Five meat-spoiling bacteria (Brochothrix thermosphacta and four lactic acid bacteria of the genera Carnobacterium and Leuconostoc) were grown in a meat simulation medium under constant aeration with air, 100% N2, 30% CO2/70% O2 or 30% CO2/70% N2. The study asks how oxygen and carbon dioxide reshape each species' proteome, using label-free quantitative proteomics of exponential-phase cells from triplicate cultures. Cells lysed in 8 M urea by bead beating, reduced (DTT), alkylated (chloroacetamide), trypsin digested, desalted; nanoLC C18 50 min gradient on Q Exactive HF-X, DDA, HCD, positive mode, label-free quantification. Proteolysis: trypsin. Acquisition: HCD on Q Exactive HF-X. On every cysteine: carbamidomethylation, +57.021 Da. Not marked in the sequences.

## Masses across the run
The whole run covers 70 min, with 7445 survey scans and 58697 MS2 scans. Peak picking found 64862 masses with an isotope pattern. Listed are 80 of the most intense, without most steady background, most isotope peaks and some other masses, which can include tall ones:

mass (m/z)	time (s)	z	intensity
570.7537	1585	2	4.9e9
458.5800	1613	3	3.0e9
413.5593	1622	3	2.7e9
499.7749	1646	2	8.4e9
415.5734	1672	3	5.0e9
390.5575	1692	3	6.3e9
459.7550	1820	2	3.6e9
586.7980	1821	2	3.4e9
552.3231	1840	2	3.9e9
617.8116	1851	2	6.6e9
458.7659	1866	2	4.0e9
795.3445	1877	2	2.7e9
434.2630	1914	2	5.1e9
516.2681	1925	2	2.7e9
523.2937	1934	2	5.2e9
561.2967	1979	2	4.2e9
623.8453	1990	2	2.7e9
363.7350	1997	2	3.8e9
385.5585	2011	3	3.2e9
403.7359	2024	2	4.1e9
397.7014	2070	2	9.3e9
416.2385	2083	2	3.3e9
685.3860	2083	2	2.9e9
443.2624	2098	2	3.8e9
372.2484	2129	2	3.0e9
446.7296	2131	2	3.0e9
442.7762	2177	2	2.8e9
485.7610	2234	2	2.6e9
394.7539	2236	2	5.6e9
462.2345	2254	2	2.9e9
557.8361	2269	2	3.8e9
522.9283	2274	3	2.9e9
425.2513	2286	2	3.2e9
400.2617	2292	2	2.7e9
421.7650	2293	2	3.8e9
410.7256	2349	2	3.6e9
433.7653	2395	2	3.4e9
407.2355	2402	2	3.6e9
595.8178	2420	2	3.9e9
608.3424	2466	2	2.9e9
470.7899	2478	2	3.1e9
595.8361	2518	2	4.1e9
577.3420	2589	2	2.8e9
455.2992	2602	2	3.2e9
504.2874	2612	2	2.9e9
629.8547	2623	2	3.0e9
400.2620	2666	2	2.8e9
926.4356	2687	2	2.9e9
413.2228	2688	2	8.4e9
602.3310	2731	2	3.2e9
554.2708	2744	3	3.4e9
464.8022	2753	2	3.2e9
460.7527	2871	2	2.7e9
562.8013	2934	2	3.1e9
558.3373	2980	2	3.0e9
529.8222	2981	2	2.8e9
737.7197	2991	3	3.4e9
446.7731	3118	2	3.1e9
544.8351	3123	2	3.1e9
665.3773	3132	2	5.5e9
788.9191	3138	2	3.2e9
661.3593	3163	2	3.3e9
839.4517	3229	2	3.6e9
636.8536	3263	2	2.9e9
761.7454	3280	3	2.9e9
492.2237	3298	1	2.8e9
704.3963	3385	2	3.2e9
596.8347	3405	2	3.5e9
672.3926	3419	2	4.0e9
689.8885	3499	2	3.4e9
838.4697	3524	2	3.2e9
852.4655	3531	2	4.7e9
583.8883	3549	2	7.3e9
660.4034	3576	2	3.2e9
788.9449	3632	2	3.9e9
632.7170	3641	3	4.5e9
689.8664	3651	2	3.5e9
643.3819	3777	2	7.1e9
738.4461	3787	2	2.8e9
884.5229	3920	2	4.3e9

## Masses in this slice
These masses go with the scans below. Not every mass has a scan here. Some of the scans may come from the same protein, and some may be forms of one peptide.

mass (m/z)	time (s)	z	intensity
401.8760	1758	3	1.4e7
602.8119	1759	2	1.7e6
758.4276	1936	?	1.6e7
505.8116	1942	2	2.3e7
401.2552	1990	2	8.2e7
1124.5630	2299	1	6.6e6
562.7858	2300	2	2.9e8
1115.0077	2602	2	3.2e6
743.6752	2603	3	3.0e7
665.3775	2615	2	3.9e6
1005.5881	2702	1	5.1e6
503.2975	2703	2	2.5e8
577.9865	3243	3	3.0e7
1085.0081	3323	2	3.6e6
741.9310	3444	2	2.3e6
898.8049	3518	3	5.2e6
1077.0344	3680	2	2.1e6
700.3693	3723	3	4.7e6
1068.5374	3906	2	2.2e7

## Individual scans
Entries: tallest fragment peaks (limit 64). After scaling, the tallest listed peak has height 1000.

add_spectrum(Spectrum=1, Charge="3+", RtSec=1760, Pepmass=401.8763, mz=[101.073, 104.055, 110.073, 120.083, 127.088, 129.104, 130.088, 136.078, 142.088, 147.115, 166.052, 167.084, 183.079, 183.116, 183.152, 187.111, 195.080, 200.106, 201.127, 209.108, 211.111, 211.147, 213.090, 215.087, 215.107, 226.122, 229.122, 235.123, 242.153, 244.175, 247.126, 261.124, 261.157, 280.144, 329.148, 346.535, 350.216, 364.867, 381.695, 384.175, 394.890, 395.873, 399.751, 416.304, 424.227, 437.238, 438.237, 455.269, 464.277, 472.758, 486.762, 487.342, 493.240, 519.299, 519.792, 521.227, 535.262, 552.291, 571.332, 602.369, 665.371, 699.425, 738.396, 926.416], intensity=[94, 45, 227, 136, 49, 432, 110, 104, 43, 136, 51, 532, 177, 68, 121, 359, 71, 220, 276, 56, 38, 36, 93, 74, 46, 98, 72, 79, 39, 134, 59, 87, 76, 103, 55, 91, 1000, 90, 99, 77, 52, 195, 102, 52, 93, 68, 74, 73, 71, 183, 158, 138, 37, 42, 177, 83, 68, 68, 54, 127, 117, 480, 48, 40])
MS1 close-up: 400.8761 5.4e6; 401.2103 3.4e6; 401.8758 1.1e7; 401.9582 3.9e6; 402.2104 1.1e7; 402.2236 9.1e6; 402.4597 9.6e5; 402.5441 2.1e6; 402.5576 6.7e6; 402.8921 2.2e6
Assignments:
101.073: a1
104.055: imm(M)
110.073: imm(H)
129.104: y1-H2O
130.088: y1-NH3
136.078: imm(Y)
147.115: y1
261.124: b5-H2O++
261.157: y2
280.144: internal AAH
381.695: b7-H2O++
384.175: b4-H2O
395.873: prec-H2O+++
424.227: y3
437.238: y7++
472.758: y8++
535.262: y4-NH3
552.291: y4
665.371: y5
Sequence: QMAAHLQYNK
Match confidence: confident
Source protein: FadR family transcriptional regulator (CNY62_08315, A0A1D2KL54)

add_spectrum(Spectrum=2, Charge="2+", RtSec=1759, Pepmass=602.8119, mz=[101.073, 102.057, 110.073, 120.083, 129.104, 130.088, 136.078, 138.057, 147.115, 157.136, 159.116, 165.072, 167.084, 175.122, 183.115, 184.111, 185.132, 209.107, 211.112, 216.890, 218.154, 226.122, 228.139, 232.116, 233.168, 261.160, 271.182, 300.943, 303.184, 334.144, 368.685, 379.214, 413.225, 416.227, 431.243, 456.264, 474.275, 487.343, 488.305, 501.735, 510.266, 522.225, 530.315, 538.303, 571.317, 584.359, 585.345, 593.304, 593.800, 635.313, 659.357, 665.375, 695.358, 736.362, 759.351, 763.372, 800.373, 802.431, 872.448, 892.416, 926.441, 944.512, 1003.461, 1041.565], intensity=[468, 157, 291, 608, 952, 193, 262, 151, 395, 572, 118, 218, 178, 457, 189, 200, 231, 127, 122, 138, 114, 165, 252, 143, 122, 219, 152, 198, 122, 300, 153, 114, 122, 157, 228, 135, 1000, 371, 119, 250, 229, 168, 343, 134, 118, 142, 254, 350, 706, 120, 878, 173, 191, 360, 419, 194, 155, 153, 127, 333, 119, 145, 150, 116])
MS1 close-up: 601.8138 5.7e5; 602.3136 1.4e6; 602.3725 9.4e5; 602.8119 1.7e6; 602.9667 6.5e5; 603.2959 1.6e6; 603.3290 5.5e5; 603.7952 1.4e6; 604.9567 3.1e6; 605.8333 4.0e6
Assignments:
101.073: a1
110.073: imm(H)
130.088: y1-NH3
136.078: imm(Y)
147.115: y1
232.116: a2
261.160: y2
593.304: prec-H2O++
802.431: y6
944.512: y8
Sequence: QMAAHLQYNK with an M+1 precursor
Match confidence: doubtful
Source protein: FadR family transcriptional regulator (CNY62_08315, A0A1D2KL54), if the peptide is right

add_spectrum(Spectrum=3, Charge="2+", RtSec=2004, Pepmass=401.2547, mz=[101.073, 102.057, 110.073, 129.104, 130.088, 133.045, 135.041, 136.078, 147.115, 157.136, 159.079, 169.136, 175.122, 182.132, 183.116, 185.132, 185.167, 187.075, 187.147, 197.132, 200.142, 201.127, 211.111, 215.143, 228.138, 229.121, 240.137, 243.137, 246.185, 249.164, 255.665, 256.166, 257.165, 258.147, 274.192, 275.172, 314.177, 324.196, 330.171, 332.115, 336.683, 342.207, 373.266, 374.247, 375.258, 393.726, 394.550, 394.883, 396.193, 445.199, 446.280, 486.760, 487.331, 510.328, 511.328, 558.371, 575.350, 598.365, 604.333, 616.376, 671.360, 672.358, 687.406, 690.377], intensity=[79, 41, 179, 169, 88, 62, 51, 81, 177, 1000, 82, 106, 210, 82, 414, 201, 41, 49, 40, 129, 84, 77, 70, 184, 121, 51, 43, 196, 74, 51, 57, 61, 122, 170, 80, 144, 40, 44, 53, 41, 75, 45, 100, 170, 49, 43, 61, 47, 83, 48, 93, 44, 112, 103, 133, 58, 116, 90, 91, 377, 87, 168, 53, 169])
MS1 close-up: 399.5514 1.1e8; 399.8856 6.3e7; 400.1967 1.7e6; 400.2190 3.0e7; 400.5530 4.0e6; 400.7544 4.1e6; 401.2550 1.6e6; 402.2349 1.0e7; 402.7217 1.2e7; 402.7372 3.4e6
Assignments:
101.073: imm(Q)
102.057: imm(E)
129.104: y1-H2O
130.088: y1-NH3
147.115: y1
157.136: a2
185.132: b2
257.165: y2-H2O
258.147: y2-NH3
275.172: y2
314.177: b3
324.196: internal EIV-H2O
342.207: internal EIV
374.247: y3
487.331: y4
598.365: y5-H2O
616.376: y5
Sequence: AIEIVQK with an M+1 precursor
Match confidence: fairly confident

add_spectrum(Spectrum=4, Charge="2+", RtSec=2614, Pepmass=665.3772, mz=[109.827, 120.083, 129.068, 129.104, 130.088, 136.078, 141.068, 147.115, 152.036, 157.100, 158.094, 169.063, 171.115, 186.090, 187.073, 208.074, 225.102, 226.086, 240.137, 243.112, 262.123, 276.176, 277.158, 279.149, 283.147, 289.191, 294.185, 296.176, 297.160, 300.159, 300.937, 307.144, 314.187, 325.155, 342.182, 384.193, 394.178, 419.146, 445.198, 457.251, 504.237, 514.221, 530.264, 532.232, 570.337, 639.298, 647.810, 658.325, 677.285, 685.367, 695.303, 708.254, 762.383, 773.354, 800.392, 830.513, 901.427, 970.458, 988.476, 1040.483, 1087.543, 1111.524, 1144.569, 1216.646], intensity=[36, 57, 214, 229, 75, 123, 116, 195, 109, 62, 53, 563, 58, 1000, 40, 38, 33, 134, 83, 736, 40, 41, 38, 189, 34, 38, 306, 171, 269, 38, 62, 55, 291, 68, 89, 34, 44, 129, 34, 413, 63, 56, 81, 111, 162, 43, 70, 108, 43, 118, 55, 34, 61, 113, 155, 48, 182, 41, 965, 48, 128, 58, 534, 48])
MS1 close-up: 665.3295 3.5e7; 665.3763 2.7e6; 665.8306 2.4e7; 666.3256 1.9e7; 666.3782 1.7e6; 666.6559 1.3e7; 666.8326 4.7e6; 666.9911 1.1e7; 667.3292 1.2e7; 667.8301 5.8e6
Assignments:
129.104: y1-H2O
130.088: y1-NH3
147.115: y1
171.115: b2
289.191: y3
300.159: b3
830.513: y8
Sequence: IGEEATEVVIAAK
Match confidence: fairly confident
Source protein: Phosphoribosyl-ATP pyrophosphatase (hisE, A0A1D2KNY4)
Another precursor seems to contribute: GQGVSTDDIYFK/2 at m/z 665.33, with b2 186.090, b3 243.112, y2 294.185, b4 342.182, y3 457.251, b6 530.264, y4 570.337, y5 685.367, y6 800.392, y8 988.476, y9 1087.543, y10 1144.569

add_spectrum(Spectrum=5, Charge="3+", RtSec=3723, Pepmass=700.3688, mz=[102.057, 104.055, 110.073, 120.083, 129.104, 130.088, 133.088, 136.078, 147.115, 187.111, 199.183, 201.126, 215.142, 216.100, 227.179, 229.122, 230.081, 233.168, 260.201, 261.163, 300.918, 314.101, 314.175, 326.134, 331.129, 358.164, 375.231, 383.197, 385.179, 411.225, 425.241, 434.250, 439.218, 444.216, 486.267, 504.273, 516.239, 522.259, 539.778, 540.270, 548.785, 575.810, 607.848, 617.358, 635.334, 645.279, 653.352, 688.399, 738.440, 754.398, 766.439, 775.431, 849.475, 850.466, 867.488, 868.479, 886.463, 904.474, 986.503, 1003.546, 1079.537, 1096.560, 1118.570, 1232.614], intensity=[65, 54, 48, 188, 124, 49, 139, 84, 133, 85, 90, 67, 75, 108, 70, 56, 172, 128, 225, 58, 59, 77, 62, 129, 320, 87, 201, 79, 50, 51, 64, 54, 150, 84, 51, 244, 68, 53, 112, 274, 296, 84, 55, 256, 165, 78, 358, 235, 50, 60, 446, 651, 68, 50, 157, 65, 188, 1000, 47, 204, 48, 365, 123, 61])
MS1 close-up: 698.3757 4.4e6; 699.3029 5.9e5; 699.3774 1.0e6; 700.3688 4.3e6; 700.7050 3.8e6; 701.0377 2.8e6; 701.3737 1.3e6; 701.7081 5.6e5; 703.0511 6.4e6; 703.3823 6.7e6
Assignments:
102.057: imm(E)
104.055: imm(M)
110.073: imm(H)
129.104: y1-H2O
130.088: y1-NH3
147.115: y1
199.183: internal LL-CO
201.126: internal VE-CO
215.142: internal IT
216.100: internal TN
227.179: internal LL
229.122: internal VE
230.081: internal ND
260.201: y2
314.175: internal ALE
326.134: b3
331.129: internal TND
358.164: internal LED
375.231: y3
411.225: a4
425.241: b8-H2O++
434.250: b8++
439.218: b4
444.216: internal LTND
486.267: y4-H2O
504.273: y4
522.259: b5-H2O
539.778: b10-H2O++
540.270: b5
548.785: b10++
617.358: y5
653.352: b6
688.399: y6
738.440: a7
766.439: b7
775.431: y7
849.475: b8-H2O
867.488: b8
886.463: y8-H2O
904.474: y8
1003.546: y9
1079.537: b10-NH3
1096.560: b10
1118.570: y10
1232.614: y11
Sequence: MGHITLLTNDVESALEDLK
Match confidence: confident
Source protein: N5-carboxyaminoimidazole ribonucleotide synthase (purK, A0A1D2K8D7)

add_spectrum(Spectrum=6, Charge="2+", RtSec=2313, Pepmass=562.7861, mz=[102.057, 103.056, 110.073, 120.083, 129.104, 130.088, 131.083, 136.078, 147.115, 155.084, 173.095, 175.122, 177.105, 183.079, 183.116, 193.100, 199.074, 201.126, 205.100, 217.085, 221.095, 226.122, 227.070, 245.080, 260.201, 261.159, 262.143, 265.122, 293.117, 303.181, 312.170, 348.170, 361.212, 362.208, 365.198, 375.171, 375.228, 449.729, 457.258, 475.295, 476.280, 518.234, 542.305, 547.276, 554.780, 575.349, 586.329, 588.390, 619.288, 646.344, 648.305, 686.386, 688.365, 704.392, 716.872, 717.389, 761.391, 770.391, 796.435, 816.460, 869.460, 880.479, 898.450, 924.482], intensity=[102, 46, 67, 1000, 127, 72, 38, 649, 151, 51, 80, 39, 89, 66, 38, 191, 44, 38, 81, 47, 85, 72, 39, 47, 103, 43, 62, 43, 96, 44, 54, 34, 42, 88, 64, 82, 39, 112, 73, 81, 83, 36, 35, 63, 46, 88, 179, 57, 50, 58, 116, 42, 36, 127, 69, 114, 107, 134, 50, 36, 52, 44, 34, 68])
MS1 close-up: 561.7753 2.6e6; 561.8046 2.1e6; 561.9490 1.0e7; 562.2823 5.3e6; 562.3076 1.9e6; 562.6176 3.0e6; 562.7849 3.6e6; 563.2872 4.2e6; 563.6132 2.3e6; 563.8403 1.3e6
Assignments:
102.057: a1
129.104: y1-H2O
130.088: y1-NH3
136.078: imm(Y)
147.115: y1
173.095: a2
183.079: b2-H2O
260.201: y2
375.228: y3
476.280: y4
575.349: y5
686.386: y6-H2O
704.392: y6
924.482: y8
Sequence: EAGYEVTDLK
Match confidence: confident
Source protein: Aldoketomutase (CNY62_04295, A0A1D2L2M7)
Another precursor seems to contribute: RVSNPSEVVAVGDEVK/3 at m/z 562.31, with b4 457.258, y5 547.276, y7 717.389, b7 770.391, y8 816.460, b8 869.460

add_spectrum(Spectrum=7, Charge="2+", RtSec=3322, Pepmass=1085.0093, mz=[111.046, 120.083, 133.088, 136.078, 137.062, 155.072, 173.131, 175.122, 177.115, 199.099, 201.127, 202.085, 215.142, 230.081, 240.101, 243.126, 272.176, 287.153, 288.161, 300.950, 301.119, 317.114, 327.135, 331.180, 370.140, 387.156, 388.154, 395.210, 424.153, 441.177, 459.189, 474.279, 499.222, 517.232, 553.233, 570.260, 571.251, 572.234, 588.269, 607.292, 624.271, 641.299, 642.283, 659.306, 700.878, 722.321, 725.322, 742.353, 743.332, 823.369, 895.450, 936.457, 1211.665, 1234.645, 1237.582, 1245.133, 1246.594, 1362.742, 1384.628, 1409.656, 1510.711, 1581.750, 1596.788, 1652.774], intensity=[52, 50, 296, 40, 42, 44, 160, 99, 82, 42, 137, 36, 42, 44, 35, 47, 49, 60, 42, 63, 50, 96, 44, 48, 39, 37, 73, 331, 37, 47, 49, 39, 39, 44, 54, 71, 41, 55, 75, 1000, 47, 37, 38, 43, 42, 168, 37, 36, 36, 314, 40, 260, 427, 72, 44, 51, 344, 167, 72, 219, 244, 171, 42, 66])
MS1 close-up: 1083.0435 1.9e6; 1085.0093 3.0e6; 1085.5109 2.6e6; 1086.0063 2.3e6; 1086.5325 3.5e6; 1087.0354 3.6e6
Assignments:
120.083: imm(F)
136.078: imm(Y)
173.131: a2
175.122: y1
201.127: b2
202.085: internal N[Deamidated]N-CO
215.142: internal IT
230.081: internal N[Deamidated]N
288.161: b3
301.119: internal N[Deamidated]NA
317.114: internal SN[Deamidated]N
388.154: internal SN[Deamidated]NA
395.210: y3
499.222: b5-H2O
517.232: b5
570.260: b6-H2O
588.269: b6
607.292: y5
641.299: b7-H2O
642.283: b7-NH3
659.306: b7
722.321: y6
742.353: b8-H2O
743.332: b8-NH3
823.369: y7
936.457: y8
1246.594: y10
1409.656: y11
1510.711: y12
1581.750: y13
1652.774: y14
Sequence: SLSN[Deamidated]NAATYYFITDPDGYR
Match confidence: leaning
Other candidates: SLSNN[Deamidated]AATYYFITDPDGYR, doubtful
Source protein: Aldoketomutase (CNY62_04295, A0A1D2L2M7)

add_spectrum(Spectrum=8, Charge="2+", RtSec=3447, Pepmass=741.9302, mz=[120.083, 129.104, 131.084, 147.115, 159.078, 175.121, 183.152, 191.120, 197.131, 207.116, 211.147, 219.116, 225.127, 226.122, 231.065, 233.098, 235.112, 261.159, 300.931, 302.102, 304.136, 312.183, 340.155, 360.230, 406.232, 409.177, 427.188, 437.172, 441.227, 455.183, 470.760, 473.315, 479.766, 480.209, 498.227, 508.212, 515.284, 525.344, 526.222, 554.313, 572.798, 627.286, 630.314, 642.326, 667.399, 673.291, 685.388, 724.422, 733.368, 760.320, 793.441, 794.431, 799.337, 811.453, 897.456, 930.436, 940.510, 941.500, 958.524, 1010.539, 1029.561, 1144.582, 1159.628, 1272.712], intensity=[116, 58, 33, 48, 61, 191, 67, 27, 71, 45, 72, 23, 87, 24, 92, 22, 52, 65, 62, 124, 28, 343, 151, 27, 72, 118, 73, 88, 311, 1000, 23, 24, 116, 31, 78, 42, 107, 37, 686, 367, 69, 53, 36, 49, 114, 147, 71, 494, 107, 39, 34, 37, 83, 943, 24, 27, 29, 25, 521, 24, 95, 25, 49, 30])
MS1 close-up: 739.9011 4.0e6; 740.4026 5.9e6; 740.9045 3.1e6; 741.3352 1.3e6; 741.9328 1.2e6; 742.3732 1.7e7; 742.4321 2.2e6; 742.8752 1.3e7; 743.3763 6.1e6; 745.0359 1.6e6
Assignments:
129.104: y1-H2O
147.115: y1
183.152: a2
211.147: b2
261.159: y2
360.230: y3
473.315: y4
685.388: y12++
897.456: b8
1010.539: b9
1159.628: y10
1272.712: y11
Sequence: LPLSDQWGILVNK
Match confidence: fairly confident
Source protein: Putative HTH-type transcriptional regulator, LysR family (BTBSAS_50058, A0A2X0R5I0)

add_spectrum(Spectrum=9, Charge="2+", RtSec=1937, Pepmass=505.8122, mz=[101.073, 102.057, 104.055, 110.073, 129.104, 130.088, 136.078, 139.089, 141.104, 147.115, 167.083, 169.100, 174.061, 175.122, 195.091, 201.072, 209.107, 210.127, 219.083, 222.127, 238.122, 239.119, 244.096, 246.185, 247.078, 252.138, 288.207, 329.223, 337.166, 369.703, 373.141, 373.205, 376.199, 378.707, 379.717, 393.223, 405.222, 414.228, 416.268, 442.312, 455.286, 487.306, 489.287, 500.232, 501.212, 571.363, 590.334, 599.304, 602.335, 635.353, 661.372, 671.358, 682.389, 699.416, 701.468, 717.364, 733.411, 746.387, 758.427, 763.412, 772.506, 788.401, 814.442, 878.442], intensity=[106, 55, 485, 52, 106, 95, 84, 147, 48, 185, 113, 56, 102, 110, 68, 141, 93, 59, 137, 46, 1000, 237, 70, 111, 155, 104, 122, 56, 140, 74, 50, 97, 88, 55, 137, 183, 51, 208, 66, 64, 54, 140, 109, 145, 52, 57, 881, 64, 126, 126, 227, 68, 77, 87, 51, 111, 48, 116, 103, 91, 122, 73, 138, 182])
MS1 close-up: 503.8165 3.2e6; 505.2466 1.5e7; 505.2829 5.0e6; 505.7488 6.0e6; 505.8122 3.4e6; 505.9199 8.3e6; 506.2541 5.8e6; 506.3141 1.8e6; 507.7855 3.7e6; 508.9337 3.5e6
Assignments:
110.073: imm(H)
130.088: y1-NH3
147.115: y1
455.286: y9++
701.468: y7
733.411: b8-H2O
772.506: y8
Sequence: THAAIVSAIK
Match confidence: tentative
Other candidates: THASIVAAIK, tentative
Source protein: FadR family transcriptional regulator (CNY62_08315, A0A1D2KL54), if the peptide is right

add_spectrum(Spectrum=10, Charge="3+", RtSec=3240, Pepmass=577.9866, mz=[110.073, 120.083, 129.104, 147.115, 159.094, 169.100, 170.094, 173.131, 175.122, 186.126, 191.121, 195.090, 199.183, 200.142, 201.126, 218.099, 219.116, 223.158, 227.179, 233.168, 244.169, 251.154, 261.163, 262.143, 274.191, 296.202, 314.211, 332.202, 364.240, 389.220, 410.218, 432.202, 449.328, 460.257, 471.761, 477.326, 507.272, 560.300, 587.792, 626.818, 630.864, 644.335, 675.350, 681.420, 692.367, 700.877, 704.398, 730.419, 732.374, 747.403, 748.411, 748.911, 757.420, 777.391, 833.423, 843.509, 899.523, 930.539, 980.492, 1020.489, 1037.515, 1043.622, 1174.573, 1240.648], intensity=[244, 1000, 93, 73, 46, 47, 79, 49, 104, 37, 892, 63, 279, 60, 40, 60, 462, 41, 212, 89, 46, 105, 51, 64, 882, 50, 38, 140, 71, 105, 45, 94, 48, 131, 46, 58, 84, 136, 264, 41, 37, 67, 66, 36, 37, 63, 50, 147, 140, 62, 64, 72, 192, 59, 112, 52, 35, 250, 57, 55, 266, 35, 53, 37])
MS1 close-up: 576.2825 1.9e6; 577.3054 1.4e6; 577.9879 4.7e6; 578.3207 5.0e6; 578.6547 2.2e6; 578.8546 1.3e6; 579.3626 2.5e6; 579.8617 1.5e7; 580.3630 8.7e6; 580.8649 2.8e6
Assignments:
110.073: imm(H)
120.083: imm(F)
175.122: y1
191.121: a2
195.090: internal HG
199.183: internal LL-CO
219.116: b2
223.158: internal LH-CO
227.179: internal LL
233.168: internal FL-CO
251.154: internal LH
261.163: internal FL
274.191: y2
332.202: b3
364.240: internal LLH
389.220: y3
460.257: y4
477.326: internal LLLH
587.792: y11++
644.335: y12++
675.350: y6
692.367: y13-NH3++
700.877: y13++
732.374: y7
748.411: y14-H2O++
748.911: y14-NH3++
757.420: y14++
833.423: y8
899.523: b8
980.492: y9
1020.489: y10-NH3
1037.515: y10
1174.573: y11
Sequence: AFLLLHGFTGNTADVR
Match confidence: confident
Source protein: Carboxylesterase (CNY62_07980, A0A1D2LWU7)

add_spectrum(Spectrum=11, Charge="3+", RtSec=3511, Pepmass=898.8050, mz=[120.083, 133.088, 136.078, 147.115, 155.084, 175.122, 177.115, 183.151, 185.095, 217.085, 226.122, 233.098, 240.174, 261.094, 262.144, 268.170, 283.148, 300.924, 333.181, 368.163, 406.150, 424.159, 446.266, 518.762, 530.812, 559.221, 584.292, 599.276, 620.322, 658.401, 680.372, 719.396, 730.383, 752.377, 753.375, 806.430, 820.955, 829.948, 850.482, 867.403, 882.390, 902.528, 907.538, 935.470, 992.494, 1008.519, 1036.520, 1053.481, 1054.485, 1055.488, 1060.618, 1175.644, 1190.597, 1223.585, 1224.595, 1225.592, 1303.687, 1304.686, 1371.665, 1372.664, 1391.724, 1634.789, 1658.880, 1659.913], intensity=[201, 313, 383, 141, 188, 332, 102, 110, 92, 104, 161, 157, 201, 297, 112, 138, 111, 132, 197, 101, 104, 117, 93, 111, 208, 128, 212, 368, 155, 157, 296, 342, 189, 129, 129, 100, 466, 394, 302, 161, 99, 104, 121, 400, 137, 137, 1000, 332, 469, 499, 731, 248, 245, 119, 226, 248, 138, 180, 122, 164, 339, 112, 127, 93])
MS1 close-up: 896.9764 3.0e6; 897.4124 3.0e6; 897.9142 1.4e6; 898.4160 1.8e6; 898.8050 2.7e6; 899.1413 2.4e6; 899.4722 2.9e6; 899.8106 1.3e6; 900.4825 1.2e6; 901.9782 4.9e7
Assignments:
120.083: imm(F)
147.115: y1
155.084: internal PG
217.085: internal SE
262.144: y2
268.170: internal PGI
333.181: y3
446.266: y4
518.762: b10++
530.812: y10++
599.276: internal PGISED
620.322: b6
680.372: y6
719.396: b7
806.430: b8
829.948: y16++
850.482: y8
935.470: b9
1008.519: a10
1036.520: b10
1060.618: y10
1175.644: y11
1190.597: b12
1303.687: b13
1304.686: y12
1391.724: y13
1634.789: b16
1658.880: y16
Sequence: RGTGTFVSETPGISEDPLGLSFIADK
Match confidence: confident
Source protein: FadR family transcriptional regulator (CNY62_08315, A0A1D2KL54)
Another precursor seems to contribute: EMYFGIWDGMSSTAAK/2 at m/z 897.41, with b2 261.094, b3 424.159, y9 867.403, y10 1053.481, y12 1223.585

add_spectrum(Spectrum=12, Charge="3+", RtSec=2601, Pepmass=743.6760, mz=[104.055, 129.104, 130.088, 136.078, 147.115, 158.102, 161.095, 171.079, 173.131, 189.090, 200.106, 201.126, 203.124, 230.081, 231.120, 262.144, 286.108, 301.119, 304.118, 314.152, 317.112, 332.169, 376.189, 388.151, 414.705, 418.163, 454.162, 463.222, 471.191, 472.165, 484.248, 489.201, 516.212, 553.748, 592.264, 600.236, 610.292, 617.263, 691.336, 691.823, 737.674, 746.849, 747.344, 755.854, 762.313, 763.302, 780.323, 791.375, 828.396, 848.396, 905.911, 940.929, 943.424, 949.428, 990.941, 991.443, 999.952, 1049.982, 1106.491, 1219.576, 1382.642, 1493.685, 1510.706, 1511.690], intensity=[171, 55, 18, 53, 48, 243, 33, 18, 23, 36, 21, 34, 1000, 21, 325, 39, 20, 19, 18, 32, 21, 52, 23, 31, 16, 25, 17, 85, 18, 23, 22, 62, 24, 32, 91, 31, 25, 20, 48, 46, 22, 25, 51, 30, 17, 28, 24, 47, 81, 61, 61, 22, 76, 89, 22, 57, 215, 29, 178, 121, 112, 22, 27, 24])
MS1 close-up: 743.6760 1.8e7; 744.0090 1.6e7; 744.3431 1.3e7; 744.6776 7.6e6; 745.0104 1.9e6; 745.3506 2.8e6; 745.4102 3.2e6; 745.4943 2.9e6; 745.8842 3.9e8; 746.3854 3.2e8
Assignments:
104.055: imm(M)
129.104: y1-H2O
130.088: y1-NH3
136.078: imm(Y)
147.115: y1
161.095: internal TS-CO
171.079: internal TS-H2O
173.131: internal VT-CO
189.090: internal TS
200.106: internal AQ
201.126: internal VT
203.124: a2
230.081: internal DN
231.120: b2
262.144: y2
286.108: internal TSD-H2O
301.119: internal DNA
304.118: internal TSD
314.152: internal NAQ
317.112: internal SDN
332.169: b3
376.189: y3
388.151: internal SDNA
414.705: y7++
418.163: internal TSDN
463.222: y4
553.748: y9++
592.264: y5
610.292: y10++
691.336: y6
691.823: y11++
737.674: prec-H2O+++
746.849: y12-H2O++
747.344: y12-NH3++
755.854: y12++
791.375: y13++
828.396: y7
848.396: y14++
905.911: y15++
943.424: y8
949.428: y16++
990.941: y17-H2O++
991.443: y17-NH3++
999.952: y17++
1106.491: y9
1219.576: y10
1382.642: y11
1493.685: y12-NH3
1510.706: y12
Sequence: MVTSDNAQYIYDHVESNDK
Match confidence: confident
Source protein: Carboxylesterase (CNY62_07980, A0A1D2LWU7)

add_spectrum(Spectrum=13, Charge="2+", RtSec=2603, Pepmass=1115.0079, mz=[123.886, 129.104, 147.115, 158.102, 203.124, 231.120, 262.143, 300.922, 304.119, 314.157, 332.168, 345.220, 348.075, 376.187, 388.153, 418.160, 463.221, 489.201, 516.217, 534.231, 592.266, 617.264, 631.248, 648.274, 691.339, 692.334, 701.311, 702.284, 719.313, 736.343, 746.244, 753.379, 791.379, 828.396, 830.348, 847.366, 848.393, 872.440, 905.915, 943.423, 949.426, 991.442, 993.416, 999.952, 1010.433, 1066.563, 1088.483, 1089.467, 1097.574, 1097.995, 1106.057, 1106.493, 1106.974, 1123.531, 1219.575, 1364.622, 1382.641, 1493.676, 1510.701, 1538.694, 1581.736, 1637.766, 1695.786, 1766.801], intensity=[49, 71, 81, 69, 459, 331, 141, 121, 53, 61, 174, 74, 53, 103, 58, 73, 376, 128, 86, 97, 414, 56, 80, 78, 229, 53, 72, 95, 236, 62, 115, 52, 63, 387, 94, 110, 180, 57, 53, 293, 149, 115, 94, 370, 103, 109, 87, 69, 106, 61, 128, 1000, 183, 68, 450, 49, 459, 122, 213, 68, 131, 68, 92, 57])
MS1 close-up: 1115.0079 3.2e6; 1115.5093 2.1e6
Same neutral mass as scan 12, at another charge and at about the same time. Recurring here: scan 12's y10, y11, y12, y13++, y14++, y15++, y16++ and y17++.
Assignments:
129.104: y1-H2O
147.115: y1
203.124: a2
231.120: b2
262.143: y2
304.119: internal TSD
314.157: b3-H2O
332.168: b3
376.187: y3
388.153: internal SDNA
418.160: internal TSDN
463.221: y4
516.217: b5-H2O
534.231: b5
592.266: y5
631.248: b6-NH3
648.274: b6
691.339: y6
702.284: b7-NH3
719.313: b7
791.379: y13++
828.396: y7
830.348: b8-NH3
847.366: b8
848.393: y14++
905.915: y15++
943.423: y8
949.426: y16++
991.442: y17-NH3++
993.416: b9-NH3
999.952: y17++
1010.433: b9
1088.483: y9-H2O
1089.467: y9-NH3
1106.493: y9
1123.531: b10
1219.575: y10
1364.622: y11-H2O
1382.641: y11
1493.676: y12-NH3
1510.701: y12
1581.736: y13
1695.786: y14
1766.801: b15
Sequence: MVTSDNAQYIYDHVESNDK
Match confidence: confident
Source protein: Carboxylesterase (CNY62_07980, A0A1D2LWU7)

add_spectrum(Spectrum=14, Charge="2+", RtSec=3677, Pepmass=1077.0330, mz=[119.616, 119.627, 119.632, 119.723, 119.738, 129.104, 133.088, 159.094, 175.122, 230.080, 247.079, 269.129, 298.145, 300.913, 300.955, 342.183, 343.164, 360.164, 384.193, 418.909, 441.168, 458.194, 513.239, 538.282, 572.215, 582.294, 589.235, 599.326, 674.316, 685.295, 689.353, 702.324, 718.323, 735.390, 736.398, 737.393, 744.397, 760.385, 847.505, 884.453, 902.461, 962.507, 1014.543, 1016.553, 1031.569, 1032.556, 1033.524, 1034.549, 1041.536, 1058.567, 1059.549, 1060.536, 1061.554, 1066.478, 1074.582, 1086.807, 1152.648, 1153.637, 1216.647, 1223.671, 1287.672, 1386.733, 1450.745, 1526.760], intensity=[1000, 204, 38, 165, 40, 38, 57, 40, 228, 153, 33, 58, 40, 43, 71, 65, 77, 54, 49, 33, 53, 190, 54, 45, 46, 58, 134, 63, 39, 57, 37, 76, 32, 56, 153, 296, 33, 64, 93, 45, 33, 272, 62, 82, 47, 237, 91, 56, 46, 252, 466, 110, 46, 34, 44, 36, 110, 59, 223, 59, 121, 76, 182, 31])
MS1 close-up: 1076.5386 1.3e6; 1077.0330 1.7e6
Assignments:
129.104: y1-H2O
230.080: b2
343.164: b3
441.168: b4-NH3
458.194: b4
572.215: b5-NH3
589.235: b5
685.295: b6-NH3
689.353: y6
702.324: b6
760.385: y7
1216.647: y11
1223.671: y12-CH4SO
1287.672: y12
1450.745: y13
Sequence: DNIDMIYAPIM[Oxidation]VAQGELDK with an M+1 precursor
Match confidence: confident
Source protein: Carboxylesterase (CNY62_07980, A0A1D2LWU7)

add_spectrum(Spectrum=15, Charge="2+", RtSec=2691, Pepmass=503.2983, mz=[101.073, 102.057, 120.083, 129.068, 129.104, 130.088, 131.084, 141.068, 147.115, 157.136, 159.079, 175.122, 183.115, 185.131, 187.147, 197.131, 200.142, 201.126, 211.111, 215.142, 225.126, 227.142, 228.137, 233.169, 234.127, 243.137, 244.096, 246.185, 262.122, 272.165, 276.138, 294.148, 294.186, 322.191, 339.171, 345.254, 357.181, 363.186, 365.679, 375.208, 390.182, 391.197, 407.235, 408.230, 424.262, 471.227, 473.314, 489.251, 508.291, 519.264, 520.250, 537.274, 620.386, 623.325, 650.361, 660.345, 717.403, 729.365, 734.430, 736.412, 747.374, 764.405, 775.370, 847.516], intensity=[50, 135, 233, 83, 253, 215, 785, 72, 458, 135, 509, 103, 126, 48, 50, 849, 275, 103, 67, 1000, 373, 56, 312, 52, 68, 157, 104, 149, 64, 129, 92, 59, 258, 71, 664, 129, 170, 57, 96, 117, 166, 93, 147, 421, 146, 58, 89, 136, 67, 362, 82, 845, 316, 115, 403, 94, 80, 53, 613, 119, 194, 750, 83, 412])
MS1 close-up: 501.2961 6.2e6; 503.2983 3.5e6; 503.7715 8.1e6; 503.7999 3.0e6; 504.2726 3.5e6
Assignments:
101.073: imm(Q)
120.083: imm(F)
129.104: y1-H2O
130.088: y1-NH3
131.084: a2
141.068: b2-H2O
147.115: y1
159.079: b2
246.185: y2
272.165: b3
345.254: y3
375.208: internal LNF
390.182: internal NFQ
424.262: y7++
473.314: y4
489.251: internal NFQV
620.386: y5
717.403: y6-NH3
734.430: y6
847.516: y7
Sequence: SALNFQVVK
Match confidence: confident
Source protein: Aldoketomutase (CNY62_04295, A0A1D2L2M7)

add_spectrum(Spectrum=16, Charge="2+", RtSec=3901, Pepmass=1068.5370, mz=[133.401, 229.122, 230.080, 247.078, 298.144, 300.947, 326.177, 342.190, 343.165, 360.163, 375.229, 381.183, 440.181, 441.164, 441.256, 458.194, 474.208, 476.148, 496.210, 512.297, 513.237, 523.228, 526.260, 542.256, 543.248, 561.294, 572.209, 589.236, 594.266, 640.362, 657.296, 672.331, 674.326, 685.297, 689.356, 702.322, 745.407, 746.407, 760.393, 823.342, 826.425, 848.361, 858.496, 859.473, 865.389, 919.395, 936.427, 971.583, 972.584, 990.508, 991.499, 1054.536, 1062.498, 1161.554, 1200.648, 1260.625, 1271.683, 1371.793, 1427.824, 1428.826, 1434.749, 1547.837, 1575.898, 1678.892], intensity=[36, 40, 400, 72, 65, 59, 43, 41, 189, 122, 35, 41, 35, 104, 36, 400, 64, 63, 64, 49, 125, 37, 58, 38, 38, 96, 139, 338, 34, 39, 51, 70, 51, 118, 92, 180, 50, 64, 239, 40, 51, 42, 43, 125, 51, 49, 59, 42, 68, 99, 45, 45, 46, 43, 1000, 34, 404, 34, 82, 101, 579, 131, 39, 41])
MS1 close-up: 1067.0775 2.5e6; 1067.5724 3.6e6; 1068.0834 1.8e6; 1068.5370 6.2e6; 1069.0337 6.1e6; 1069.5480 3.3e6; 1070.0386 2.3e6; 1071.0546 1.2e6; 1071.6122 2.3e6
Assignments:
229.122: internal ID
230.080: b2
247.078: internal DM
342.190: internal PIM
343.165: b3
360.163: internal IDM
375.229: y3
440.181: b4-H2O
441.164: b4-NH3
441.256: internal PIMV
458.194: b4
474.208: internal NIDM
512.297: internal PIMVA
523.228: internal DMIY
561.294: y5
572.209: b5-NH3
589.236: b5
640.362: internal PIMVAQ
672.331: y6-NH3
674.326: a6
685.297: b6-NH3
689.356: y6
702.322: b6
760.393: y7
848.361: b7-NH3
865.389: b7
919.395: b8-NH3
936.427: b8
990.508: y9
1200.648: y11
1271.683: y12
1434.749: y13
1547.837: y14
Sequence: DNIDMIYAPIMVAQGELDK
Match confidence: confident
Source protein: Carboxylesterase (CNY62_07980, A0A1D2LWU7)

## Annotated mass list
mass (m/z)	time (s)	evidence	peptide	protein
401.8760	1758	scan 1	QMAAHLQYNK	FadR family transcriptional regulator (A0A1D2KL54)
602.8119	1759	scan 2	QMAAHLQYNK with an M+1 precursor (only a guess)	FadR family transcriptional regulator (A0A1D2KL54), if the peptide is right
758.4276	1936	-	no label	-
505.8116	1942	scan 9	THAAIVSAIK (uncertain)	FadR family transcriptional regulator (A0A1D2KL54), if the peptide is right
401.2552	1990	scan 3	AIEIVQK with an M+1 precursor	-
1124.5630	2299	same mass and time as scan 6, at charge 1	EAGYEVTDLK	Aldoketomutase (A0A1D2L2M7)
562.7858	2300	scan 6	EAGYEVTDLK	Aldoketomutase (A0A1D2L2M7)
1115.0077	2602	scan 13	MVTSDNAQYIYDHVESNDK	Carboxylesterase (A0A1D2LWU7)
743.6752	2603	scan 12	MVTSDNAQYIYDHVESNDK	Carboxylesterase (A0A1D2LWU7)
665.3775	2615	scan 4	IGEEATEVVIAAK	hisE
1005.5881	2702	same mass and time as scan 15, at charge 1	SALNFQVVK	Aldoketomutase (A0A1D2L2M7)
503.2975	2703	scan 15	SALNFQVVK	Aldoketomutase (A0A1D2L2M7)
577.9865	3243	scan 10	AFLLLHGFTGNTADVR	Carboxylesterase (A0A1D2LWU7)
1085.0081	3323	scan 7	SLSN[Deamidated]NAATYYFITDPDGYR (site uncertain)	Aldoketomutase (A0A1D2L2M7)
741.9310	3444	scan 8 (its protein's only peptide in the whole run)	LPLSDQWGILVNK	Putative HTH-type transcriptional regulator, LysR family (A0A2X0R5I0) (rests on one peptide)
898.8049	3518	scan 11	RGTGTFVSETPGISEDPLGLSFIADK	FadR family transcriptional regulator (A0A1D2KL54)
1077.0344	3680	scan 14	DNIDMIYAPIM[Oxidation]VAQGELDK with an M+1 precursor	Carboxylesterase (A0A1D2LWU7)
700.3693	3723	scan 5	MGHITLLTNDVESALEDLK	purK
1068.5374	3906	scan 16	DNIDMIYAPIMVAQGELDK	Carboxylesterase (A0A1D2LWU7)

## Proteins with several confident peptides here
- Scans 1 and 11: 2 peptides of FadR family transcriptional regulator (CNY62_08315, A0A1D2KL54). These scans cover residues 69-94 and 213-222 of its 228 residues. Scans 2 and 9 may belong here too.
- Scans 6, 7 and 15: 3 peptides of Aldoketomutase (CNY62_04295, A0A1D2L2M7). These scans cover residues 24-32 and 94-122 of its 129 residues.
- Scans 10, 12, 13, 14 and 16: 3 peptides of Carboxylesterase (CNY62_07980, A0A1D2LWU7). These scans cover residues 17-32 and 175-212 of its 248 residues.